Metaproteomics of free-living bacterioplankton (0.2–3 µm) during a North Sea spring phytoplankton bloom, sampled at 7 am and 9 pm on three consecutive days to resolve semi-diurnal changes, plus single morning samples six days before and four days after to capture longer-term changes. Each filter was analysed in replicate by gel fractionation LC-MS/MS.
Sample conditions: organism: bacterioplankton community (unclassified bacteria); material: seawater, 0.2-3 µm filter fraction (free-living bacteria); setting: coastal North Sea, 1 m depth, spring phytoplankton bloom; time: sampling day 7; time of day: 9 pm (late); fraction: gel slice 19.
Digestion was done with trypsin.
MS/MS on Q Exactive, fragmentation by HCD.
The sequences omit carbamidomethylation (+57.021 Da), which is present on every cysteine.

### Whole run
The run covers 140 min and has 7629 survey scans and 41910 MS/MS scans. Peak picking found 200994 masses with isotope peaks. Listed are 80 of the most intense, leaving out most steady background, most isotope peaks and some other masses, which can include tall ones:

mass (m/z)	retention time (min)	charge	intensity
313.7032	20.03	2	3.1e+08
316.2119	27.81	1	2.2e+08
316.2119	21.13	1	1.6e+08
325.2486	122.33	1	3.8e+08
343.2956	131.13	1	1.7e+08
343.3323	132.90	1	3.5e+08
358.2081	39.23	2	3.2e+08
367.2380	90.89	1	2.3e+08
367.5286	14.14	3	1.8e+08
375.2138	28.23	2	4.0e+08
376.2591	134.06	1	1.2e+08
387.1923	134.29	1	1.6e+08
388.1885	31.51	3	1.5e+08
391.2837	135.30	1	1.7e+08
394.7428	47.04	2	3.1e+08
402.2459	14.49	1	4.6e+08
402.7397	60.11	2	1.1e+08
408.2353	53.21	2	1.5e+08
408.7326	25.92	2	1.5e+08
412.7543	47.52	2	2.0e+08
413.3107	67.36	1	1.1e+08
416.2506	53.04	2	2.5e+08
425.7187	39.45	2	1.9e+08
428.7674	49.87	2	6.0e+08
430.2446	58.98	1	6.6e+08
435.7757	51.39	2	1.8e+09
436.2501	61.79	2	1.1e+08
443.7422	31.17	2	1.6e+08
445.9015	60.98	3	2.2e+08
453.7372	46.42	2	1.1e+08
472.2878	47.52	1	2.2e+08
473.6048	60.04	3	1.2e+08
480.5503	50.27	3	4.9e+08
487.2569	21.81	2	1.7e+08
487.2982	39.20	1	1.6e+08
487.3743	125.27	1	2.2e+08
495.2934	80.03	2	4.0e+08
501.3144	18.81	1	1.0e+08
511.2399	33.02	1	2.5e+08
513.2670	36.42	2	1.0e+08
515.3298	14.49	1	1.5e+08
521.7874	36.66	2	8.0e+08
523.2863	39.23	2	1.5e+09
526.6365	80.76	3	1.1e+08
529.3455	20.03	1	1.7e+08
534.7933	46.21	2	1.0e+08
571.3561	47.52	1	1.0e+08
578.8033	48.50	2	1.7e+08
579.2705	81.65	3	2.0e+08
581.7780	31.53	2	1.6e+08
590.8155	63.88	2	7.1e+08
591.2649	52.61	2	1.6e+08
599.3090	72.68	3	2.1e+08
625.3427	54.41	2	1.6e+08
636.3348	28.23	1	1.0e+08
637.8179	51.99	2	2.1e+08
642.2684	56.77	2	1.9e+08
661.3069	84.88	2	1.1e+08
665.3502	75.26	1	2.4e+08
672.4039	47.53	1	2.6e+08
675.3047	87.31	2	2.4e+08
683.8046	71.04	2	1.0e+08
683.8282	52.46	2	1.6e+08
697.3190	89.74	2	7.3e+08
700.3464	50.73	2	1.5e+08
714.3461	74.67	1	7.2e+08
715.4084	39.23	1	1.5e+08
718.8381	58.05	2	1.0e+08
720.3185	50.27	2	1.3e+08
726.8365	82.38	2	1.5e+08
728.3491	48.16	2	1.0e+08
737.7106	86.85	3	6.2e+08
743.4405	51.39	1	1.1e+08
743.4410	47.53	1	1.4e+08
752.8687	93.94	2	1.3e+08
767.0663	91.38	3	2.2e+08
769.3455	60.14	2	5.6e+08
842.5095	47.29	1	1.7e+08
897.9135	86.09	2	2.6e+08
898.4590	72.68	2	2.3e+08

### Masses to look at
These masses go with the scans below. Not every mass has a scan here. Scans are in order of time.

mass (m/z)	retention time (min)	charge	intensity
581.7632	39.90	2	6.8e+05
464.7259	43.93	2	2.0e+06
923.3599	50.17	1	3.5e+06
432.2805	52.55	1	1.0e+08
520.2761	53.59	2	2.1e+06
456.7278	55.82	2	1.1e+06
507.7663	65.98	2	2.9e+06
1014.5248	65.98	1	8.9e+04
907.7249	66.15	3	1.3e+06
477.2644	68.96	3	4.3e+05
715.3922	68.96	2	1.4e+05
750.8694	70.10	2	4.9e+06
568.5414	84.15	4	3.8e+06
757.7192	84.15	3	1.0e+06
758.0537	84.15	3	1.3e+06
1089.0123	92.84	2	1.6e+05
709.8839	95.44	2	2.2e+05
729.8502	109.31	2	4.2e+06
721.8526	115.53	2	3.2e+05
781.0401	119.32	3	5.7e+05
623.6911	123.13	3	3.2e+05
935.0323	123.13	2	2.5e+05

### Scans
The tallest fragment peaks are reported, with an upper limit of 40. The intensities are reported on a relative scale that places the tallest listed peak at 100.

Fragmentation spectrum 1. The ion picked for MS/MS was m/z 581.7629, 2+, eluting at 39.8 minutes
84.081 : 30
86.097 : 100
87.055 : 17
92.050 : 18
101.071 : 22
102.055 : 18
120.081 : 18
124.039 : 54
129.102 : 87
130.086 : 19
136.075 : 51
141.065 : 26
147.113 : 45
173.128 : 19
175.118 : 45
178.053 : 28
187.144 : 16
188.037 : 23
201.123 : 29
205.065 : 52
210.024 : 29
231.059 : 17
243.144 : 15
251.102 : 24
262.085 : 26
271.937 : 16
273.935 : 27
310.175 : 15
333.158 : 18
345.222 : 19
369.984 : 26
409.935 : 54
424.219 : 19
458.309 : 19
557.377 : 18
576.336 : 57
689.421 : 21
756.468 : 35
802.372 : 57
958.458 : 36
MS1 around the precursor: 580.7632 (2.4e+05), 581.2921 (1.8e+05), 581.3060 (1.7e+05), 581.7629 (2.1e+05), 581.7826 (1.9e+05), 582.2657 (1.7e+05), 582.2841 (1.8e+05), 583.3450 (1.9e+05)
Sequence: GM(ox)GVGASYGGKY
Match confidence: probable, 90%
Fragment ions: 310.175 -> y2; 424.219 -> y4; 802.372 -> y8; 958.458 -> y10; 205.065 -> b2; 262.085 -> b3; 141.065 -> b2-CH4SO; 243.144 -> int. GGK; 84.081 -> imm(K-NH3); 136.075 -> imm(Y)

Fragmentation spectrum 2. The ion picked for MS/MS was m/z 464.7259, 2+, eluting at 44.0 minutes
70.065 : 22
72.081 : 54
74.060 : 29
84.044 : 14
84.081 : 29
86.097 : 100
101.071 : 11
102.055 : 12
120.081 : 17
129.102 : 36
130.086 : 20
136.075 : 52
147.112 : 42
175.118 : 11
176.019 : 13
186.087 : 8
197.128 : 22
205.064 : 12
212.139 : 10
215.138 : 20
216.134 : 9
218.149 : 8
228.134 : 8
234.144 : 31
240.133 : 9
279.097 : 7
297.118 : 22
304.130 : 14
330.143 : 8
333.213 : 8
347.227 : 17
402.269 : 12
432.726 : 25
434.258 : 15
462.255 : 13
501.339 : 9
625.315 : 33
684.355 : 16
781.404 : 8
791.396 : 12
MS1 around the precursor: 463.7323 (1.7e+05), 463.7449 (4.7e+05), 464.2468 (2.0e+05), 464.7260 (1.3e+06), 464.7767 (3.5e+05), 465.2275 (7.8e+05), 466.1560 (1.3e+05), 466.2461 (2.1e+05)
Sequence: M(ox)GVYDISK
Match confidence: secure, 99%
Fragment ions: 147.112 -> y1; 234.144 -> y2; 347.227 -> y3; 462.255 -> y4; 625.315 -> y5; 781.404 -> y7; 205.064 -> b2; 304.130 -> b3; 129.102 -> y1-H2O; 130.086 -> y1-NH3; 216.134 -> y2-H2O; 240.133 -> b3-CH4SO; 432.726 -> precursor-CH4SO²⁺; 279.097 -> int. YD; 72.081 -> imm(V); 84.081 -> imm(K-NH3); 86.097 -> imm(L/I); 136.075 -> imm(Y)

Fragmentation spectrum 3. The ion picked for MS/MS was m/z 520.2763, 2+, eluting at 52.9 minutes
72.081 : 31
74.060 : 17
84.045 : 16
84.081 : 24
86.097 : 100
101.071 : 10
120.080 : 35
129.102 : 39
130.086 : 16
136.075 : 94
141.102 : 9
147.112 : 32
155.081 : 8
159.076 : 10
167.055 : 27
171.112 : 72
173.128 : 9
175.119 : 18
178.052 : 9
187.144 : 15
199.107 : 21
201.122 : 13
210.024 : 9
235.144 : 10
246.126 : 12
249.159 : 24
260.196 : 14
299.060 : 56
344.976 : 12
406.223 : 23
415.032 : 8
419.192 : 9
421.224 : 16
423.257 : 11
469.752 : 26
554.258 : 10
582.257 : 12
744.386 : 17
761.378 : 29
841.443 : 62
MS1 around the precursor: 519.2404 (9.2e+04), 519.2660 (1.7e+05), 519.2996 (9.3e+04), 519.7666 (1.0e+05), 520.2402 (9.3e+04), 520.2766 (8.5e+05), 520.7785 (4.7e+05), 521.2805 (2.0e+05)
Sequence: TPPASYYLK
Match confidence: secure, 99%
Fragment ions: 147.112 -> y1; 260.196 -> y2; 423.257 -> y3; 744.386 -> y6; 841.443 -> y7; 421.224 -> y7²⁺; 469.752 -> y8²⁺; 199.107 -> b2; 129.102 -> y1-H2O; 130.086 -> y1-NH3; 74.060 -> a1; 171.112 -> a2; 159.076 -> int. AS; 419.192 -> int. PASY; 582.257 -> int. PASYY; 84.081 -> imm(K-NH3); 86.097 -> imm(L/I); 136.075 -> imm(Y)

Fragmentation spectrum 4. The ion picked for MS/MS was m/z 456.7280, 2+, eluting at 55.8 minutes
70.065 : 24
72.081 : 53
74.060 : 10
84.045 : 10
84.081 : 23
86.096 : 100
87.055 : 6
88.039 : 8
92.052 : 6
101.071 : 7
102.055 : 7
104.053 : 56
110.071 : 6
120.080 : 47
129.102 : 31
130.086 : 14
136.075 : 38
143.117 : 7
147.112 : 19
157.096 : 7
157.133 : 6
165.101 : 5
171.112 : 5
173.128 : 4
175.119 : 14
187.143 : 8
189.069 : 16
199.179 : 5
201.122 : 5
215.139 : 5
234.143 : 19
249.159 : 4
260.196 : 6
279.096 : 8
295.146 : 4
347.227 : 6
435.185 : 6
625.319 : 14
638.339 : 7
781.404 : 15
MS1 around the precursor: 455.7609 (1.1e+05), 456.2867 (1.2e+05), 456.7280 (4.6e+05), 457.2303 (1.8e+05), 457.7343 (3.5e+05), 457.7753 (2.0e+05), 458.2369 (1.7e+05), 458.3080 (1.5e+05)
Compared with scan 2, this peptide measures about 16.00 Da lighter. Recurring here: scan 2's y1, y2, y3, y5 and y7. Moved by the same mass: scan 2's b2 to 189.069.
Sequence: MGVYDISK
Match confidence: secure, 99%
Fragment ions: 147.112 -> y1; 234.143 -> y2; 347.227 -> y3; 625.319 -> y5; 781.404 -> y7; 189.069 -> b2; 129.102 -> y1-H2O; 130.086 -> y1-NH3; 157.096 -> int. GV; 173.128 -> int. IS-CO; 201.122 -> int. IS; 279.096 -> int. YD; 435.185 -> int. GVYD; 72.081 -> imm(V); 84.081 -> imm(K-NH3); 86.096 -> imm(L/I); 88.039 -> imm(D); 104.053 -> imm(M); 136.075 -> imm(Y)

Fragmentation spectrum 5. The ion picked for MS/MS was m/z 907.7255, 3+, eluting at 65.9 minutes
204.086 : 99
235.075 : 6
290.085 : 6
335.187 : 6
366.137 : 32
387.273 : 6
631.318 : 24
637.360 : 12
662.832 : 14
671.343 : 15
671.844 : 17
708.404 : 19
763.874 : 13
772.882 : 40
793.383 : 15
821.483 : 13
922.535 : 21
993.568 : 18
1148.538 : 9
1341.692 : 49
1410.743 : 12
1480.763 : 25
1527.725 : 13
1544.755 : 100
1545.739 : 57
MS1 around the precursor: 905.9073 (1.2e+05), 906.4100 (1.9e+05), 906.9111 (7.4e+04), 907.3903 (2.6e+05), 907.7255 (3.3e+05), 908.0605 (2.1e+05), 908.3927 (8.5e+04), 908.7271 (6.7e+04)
Sequence: M(ox)SN(HexNAc2Hex6)ATLASYIVR isolated at M+1
Match confidence: probable, 90%
Fragment ions: 387.273 -> y3; 637.360 -> y5; 708.404 -> y6; 821.483 -> y7; 922.535 -> y8; 993.568 -> y9; 235.075 -> b2; 204.086 -> oxonium HexNAc; 366.137 -> oxonium HexHexNAc; 671.343 -> Y0²⁺; 772.882 -> Y1²⁺; 1341.692 -> Y0; 1544.755 -> Y1; 671.844 -> Y0²⁺ iso1

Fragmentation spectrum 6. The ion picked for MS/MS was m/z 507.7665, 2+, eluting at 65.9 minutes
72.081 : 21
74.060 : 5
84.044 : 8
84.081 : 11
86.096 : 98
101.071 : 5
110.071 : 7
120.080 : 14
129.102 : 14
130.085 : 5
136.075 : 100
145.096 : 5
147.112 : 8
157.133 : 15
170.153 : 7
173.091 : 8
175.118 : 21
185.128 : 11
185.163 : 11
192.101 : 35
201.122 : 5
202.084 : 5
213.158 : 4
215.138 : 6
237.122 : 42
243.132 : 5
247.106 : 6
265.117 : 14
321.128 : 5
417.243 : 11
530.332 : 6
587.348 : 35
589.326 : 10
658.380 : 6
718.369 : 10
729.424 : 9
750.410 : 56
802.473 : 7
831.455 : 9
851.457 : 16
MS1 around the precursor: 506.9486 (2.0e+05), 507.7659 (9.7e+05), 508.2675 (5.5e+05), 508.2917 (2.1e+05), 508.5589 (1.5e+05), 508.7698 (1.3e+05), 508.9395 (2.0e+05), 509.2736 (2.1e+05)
Sequence: YTYGILER
Match confidence: secure, 99%
Fragment ions: 175.118 -> y1; 417.243 -> y3; 530.332 -> y4; 587.348 -> y5; 750.410 -> y6; 851.457 -> y7; 265.117 -> b2; 247.106 -> b2-H2O; 237.122 -> a2; 215.138 -> int. LE-CO; 243.132 -> int. LE; 74.060 -> imm(T); 84.044 -> imm(E-H2O); 86.096 -> imm(L/I); 136.075 -> imm(Y)

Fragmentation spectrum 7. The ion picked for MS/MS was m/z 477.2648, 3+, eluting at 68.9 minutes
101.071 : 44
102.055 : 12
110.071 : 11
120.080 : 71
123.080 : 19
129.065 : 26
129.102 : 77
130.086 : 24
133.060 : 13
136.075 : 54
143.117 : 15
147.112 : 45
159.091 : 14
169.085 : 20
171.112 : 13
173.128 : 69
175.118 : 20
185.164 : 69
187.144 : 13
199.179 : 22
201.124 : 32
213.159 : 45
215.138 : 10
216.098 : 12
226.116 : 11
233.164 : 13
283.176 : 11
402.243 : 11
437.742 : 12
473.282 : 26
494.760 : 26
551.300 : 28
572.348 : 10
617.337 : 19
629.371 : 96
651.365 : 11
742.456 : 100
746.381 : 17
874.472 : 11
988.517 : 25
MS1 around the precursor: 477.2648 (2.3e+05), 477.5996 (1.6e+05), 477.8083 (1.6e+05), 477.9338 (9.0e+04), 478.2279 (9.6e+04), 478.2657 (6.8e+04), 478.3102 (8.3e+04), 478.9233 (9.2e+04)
Sequence: AGSLLNFTHTLQK
Match confidence: probable, 90%
Fragment ions: 147.112 -> y1; 874.472 -> y7; 437.742 -> y7²⁺; 988.517 -> y8; 494.760 -> y8²⁺; 551.300 -> y9²⁺; 651.365 -> y11²⁺; 129.065 -> b2; 216.098 -> b3; 129.102 -> y1-H2O; 130.086 -> y1-NH3; 101.071 -> a2; 110.071 -> imm(H); 120.080 -> imm(F)

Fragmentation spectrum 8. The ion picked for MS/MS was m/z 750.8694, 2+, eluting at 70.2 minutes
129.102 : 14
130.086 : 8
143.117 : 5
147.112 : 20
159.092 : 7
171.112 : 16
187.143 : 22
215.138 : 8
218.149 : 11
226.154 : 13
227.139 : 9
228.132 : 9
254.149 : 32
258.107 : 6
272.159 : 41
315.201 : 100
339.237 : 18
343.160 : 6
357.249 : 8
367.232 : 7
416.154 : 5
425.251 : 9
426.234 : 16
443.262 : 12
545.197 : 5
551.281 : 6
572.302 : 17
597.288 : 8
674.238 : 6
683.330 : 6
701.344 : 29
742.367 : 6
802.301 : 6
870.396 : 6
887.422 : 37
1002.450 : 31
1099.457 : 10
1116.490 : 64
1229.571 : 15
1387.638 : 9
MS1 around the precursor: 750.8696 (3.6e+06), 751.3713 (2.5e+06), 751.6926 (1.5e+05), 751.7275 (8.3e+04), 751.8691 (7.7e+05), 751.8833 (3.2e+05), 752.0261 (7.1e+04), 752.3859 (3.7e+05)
Sequence: LGTLNDWEEQPAK
Match confidence: secure, 99%
Fragment ions: 147.112 -> y1; 218.149 -> y2; 315.201 -> y3; 443.262 -> y4; 572.302 -> y5; 701.344 -> y6; 887.422 -> y7; 1002.450 -> y8; 1116.490 -> y9; 1229.571 -> y10; 1387.638 -> y12; 171.112 -> b2; 272.159 -> b3; 129.102 -> y1-H2O; 130.086 -> y1-NH3; 425.251 -> y4-H2O; 426.234 -> y4-NH3; 683.330 -> y6-H2O; 870.396 -> y7-NH3; 1099.457 -> y9-NH3; 254.149 -> b3-H2O; 367.232 -> b4-H2O; 597.288 -> b6-NH3; 143.117 -> a2; 187.143 -> int. TL-CO; 215.138 -> int. TL; 228.132 -> int. LN; 258.107 -> int. EQ; 343.160 -> int. LND; 416.154 -> int. NDW; 545.197 -> int. NDWE; 159.092 -> imm(W)

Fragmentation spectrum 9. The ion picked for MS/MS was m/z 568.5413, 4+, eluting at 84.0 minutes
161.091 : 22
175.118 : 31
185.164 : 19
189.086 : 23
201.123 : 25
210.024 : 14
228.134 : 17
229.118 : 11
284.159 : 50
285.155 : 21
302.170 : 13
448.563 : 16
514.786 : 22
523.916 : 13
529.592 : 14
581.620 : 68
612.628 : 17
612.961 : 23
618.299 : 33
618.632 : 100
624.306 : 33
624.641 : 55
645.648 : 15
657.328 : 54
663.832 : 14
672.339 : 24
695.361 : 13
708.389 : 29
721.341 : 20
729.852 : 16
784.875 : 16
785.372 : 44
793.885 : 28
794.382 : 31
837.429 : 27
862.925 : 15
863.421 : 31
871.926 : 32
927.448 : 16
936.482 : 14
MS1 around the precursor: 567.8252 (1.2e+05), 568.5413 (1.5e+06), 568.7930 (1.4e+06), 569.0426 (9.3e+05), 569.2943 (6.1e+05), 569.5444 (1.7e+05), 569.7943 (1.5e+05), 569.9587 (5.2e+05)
Sequence: TSIVQGVQDAEDRLNEANRR
Match confidence: probable, 90%
Fragment ions: 175.118 -> y1; 514.786 -> y8²⁺; 672.339 -> y11²⁺; 448.563 -> y11³⁺; 729.852 -> y12²⁺; 793.885 -> y13²⁺; 529.592 -> y13³⁺; 871.926 -> y15²⁺; 581.620 -> y15³⁺; 624.306 -> y16³⁺; 657.328 -> y17³⁺; 189.086 -> b2; 302.170 -> b3; 663.832 -> y11-NH3²⁺; 721.341 -> y12-NH3²⁺; 784.875 -> y13-H2O²⁺; 785.372 -> y13-NH3²⁺; 862.925 -> y15-H2O²⁺; 863.421 -> y15-NH3²⁺; 927.448 -> y16-NH3²⁺; 284.159 -> b3-H2O; 161.091 -> a2; 201.123 -> int. SI; 228.134 -> int. VQ; 285.155 -> int. VQG; 624.641 -> y16³⁺ iso1; 794.382 -> y13²⁺ iso1

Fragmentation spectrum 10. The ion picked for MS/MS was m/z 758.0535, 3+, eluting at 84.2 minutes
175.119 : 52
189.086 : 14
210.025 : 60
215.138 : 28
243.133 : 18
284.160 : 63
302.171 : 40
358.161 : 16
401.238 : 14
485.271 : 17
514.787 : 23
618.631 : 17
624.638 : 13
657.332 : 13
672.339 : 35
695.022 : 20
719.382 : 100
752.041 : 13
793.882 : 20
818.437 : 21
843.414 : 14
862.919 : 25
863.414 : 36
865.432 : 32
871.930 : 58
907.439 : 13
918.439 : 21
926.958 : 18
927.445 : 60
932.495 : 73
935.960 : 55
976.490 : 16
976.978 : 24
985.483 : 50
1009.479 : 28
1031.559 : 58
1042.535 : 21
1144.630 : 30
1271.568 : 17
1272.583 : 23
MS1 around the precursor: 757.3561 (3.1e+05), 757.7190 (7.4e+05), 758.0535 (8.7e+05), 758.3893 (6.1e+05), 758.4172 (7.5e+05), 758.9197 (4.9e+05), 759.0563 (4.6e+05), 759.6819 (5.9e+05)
Sequence: TSIVQGVQDAEDRLNEANRR isolated at M+1
Match confidence: probable, 90%
Fragment ions: 175.119 -> y1; 514.787 -> y8²⁺; 672.339 -> y11²⁺; 793.882 -> y13²⁺; 843.414 -> y14²⁺; 871.930 -> y15²⁺; 935.960 -> y16²⁺; 985.483 -> y17²⁺; 657.332 -> y17³⁺; 695.022 -> y18³⁺; 189.086 -> b2; 302.171 -> b3; 401.238 -> b4; 862.919 -> y15-H2O²⁺; 863.414 -> y15-NH3²⁺; 926.958 -> y16-H2O²⁺; 927.445 -> y16-NH3²⁺; 976.490 -> y17-H2O²⁺; 976.978 -> y17-NH3²⁺; 284.160 -> b3-H2O; 752.041 -> precursor-NH3³⁺

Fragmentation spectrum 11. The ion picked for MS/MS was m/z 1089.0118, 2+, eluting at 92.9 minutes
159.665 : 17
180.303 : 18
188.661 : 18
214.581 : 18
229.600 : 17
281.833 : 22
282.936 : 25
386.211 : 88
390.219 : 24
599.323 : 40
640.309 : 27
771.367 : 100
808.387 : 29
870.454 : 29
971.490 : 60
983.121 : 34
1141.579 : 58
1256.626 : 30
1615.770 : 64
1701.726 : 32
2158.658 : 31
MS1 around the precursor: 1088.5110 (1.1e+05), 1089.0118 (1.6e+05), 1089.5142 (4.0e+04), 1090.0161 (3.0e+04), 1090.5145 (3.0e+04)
Sequence: TGISDSPFDDGLTVGDVNPGGR isolated at M+1
Match confidence: probable, 90%
Fragment ions: 386.211 -> y4; 599.323 -> y6; 771.367 -> y8; 870.454 -> y9; 971.490 -> y10; 1141.579 -> y12; 1256.626 -> y13; 1615.770 -> y16; 808.387 -> y16²⁺

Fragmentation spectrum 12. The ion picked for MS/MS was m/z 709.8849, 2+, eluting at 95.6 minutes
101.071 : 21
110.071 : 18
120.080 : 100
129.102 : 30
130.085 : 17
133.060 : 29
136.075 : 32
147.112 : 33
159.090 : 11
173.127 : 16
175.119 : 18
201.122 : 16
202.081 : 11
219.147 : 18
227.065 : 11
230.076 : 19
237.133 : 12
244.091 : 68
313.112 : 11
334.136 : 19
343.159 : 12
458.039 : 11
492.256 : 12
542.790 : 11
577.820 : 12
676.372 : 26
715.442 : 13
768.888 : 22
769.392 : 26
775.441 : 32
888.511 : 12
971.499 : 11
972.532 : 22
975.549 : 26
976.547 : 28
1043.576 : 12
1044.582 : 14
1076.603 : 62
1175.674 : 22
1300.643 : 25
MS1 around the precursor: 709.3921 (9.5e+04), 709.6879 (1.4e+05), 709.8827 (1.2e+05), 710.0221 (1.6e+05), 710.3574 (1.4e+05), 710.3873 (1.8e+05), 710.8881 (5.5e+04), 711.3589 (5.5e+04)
Sequence: DQVTSLVAIYGPR
Match confidence: uncertain, 50%
Other contenders: DQVTSLVALYGPR (uncertain, 50%)
Fragment ions under the best match: 175.119 -> y1; 492.256 -> y4; 676.372 -> y6; 775.441 -> y7; 975.549 -> y9; 1076.603 -> y10; 1175.674 -> y11; 244.091 -> b2; 343.159 -> b3; 227.065 -> b2-NH3; 101.071 -> imm(Q); 136.075 -> imm(Y); 976.547 -> y9 iso1

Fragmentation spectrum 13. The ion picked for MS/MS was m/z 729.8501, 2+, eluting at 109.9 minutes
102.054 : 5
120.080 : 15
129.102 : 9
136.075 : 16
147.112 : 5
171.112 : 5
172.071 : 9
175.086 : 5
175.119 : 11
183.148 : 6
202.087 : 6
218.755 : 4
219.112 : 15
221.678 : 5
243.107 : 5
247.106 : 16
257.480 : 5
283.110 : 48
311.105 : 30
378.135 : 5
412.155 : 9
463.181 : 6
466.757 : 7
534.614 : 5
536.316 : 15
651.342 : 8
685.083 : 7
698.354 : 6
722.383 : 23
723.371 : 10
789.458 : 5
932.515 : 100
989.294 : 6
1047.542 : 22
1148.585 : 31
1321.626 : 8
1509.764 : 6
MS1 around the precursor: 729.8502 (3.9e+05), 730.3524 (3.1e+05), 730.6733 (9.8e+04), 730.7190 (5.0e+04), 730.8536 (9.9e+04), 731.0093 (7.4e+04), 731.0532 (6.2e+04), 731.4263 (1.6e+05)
Sequence: M(ox)YTDPIADFLTR
Match confidence: secure, 99%
Fragment ions: 175.119 -> y1; 536.316 -> y4; 651.342 -> y5; 722.383 -> y6; 932.515 -> y8; 466.757 -> y8²⁺; 1047.542 -> y9; 1148.585 -> y10; 311.105 -> b2; 412.155 -> b3; 247.106 -> b2-CH4SO; 463.181 -> b4-CH4SO; 283.110 -> a2; 120.080 -> imm(F); 136.075 -> imm(Y)

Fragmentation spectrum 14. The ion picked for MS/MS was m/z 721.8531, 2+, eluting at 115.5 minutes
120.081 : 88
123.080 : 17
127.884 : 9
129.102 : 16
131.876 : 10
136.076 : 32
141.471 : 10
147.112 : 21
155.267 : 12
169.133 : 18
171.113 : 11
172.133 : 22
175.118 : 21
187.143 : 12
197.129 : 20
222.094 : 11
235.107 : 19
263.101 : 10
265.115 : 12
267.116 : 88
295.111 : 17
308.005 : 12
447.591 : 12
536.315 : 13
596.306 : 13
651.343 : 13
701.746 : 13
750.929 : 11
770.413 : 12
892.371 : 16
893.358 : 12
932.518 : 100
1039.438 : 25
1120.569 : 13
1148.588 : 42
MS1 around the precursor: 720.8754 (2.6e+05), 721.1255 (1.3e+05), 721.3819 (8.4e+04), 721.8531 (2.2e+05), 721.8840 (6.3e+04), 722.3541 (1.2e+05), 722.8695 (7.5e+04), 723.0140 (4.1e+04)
Compared with scan 13, the neutral mass is about 15.99 Da lighter. Shared peaks include scan 13's y1, y4, y5, y8 and y10. Moved by the same mass: that scan's b2 to 295.111.
Sequence: MYTDPIADFLTR
Match confidence: probable, 90%
Fragment ions: 175.118 -> y1; 536.315 -> y4; 651.343 -> y5; 932.518 -> y8; 1148.588 -> y10; 295.111 -> b2; 267.116 -> a2; 235.107 -> int. DF-CO; 263.101 -> int. DF; 265.115 -> int. YT; 120.081 -> imm(F); 136.076 -> imm(Y)

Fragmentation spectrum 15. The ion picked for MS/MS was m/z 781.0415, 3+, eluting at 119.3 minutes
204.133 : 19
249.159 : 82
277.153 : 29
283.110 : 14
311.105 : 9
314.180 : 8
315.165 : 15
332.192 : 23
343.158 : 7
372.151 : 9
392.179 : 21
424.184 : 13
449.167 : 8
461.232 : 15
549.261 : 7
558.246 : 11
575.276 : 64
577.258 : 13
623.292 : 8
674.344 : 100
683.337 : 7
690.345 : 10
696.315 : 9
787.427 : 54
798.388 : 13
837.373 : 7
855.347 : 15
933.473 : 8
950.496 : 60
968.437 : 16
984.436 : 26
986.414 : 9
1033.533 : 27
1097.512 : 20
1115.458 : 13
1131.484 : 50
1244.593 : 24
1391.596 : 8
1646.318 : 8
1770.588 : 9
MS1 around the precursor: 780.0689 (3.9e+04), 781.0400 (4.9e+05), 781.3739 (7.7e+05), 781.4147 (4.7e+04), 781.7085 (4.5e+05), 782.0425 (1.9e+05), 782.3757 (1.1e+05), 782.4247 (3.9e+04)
Sequence: YIDYKDADFLM(ox)YLVNEQGK
Match confidence: secure, 99%
Fragment ions: 204.133 -> y2; 332.192 -> y3; 461.232 -> y4; 575.276 -> y5; 674.344 -> y6; 787.427 -> y7; 950.496 -> y8; 1097.512 -> y9; 549.261 -> y9²⁺; 277.153 -> b2; 392.179 -> b3; 683.337 -> b5; 984.436 -> b8; 1131.484 -> b9; 1244.593 -> b10; 1391.596 -> b11; 696.315 -> b11²⁺; 314.180 -> y3-H2O; 315.165 -> y3-NH3; 558.246 -> y5-NH3; 933.473 -> y8-NH3; 1033.533 -> y9-CH4SO; 249.159 -> a2; 283.110 -> int. M(ox)Y-CO; 311.105 -> int. M(ox)Y; 343.158 -> int. VNE; 372.151 -> int. NEQ; 449.167 -> int. DADF

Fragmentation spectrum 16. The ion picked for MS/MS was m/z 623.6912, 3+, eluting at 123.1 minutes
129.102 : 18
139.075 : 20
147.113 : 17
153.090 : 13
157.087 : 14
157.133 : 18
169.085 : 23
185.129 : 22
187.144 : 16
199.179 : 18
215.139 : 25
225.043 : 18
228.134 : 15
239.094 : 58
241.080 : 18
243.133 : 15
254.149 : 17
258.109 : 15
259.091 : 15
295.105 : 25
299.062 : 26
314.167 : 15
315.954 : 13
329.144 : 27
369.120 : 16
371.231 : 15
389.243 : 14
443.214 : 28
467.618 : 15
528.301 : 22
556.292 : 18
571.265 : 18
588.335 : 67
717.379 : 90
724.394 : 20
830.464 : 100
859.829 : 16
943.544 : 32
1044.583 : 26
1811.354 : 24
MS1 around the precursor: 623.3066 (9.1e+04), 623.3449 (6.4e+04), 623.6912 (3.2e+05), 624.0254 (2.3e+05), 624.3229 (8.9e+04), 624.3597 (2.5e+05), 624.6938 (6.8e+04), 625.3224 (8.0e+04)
Sequence: LAEEIVGLTLLEAQELK
Match confidence: secure, 99%
Fragment ions: 147.113 -> y1; 389.243 -> y3; 588.335 -> y5; 717.379 -> y6; 830.464 -> y7; 943.544 -> y8; 1044.583 -> y9; 185.129 -> b2; 314.167 -> b3; 443.214 -> b4; 556.292 -> b5; 129.102 -> y1-H2O; 371.231 -> y3-H2O; 157.133 -> a2; 528.301 -> a5; 187.144 -> int. LT-CO; 215.139 -> int. LT; 241.080 -> int. EE-H2O; 243.133 -> int. EI; 258.109 -> int. QE; 259.091 -> int. EE; 329.144 -> int. EAQ

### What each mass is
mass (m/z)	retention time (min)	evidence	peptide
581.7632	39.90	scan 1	GM(ox)GVGASYGGKY
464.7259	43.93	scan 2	M(ox)GVYDISK
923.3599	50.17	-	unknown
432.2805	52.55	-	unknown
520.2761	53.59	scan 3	TPPASYYLK
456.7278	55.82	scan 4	MGVYDISK
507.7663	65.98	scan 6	YTYGILER
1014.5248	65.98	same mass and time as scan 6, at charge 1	YTYGILER
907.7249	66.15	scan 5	M(ox)SN(HexNAc2Hex6)ATLASYIVR isolated at M+1
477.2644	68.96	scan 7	AGSLLNFTHTLQK
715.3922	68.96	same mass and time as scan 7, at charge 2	AGSLLNFTHTLQK
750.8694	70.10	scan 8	LGTLNDWEEQPAK
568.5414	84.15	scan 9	TSIVQGVQDAEDRLNEANRR
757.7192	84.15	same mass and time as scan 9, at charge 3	TSIVQGVQDAEDRLNEANRR
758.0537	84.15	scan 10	TSIVQGVQDAEDRLNEANRR isolated at M+1
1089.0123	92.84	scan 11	TGISDSPFDDGLTVGDVNPGGR isolated at M+1
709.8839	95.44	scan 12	DQVTSLVAIYGPR (I or L uncertain)
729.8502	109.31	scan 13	M(ox)YTDPIADFLTR
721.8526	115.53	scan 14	MYTDPIADFLTR
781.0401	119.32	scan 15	YIDYKDADFLM(ox)YLVNEQGK
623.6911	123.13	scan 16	LAEEIVGLTLLEAQELK
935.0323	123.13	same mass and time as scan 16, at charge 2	LAEEIVGLTLLEAQELK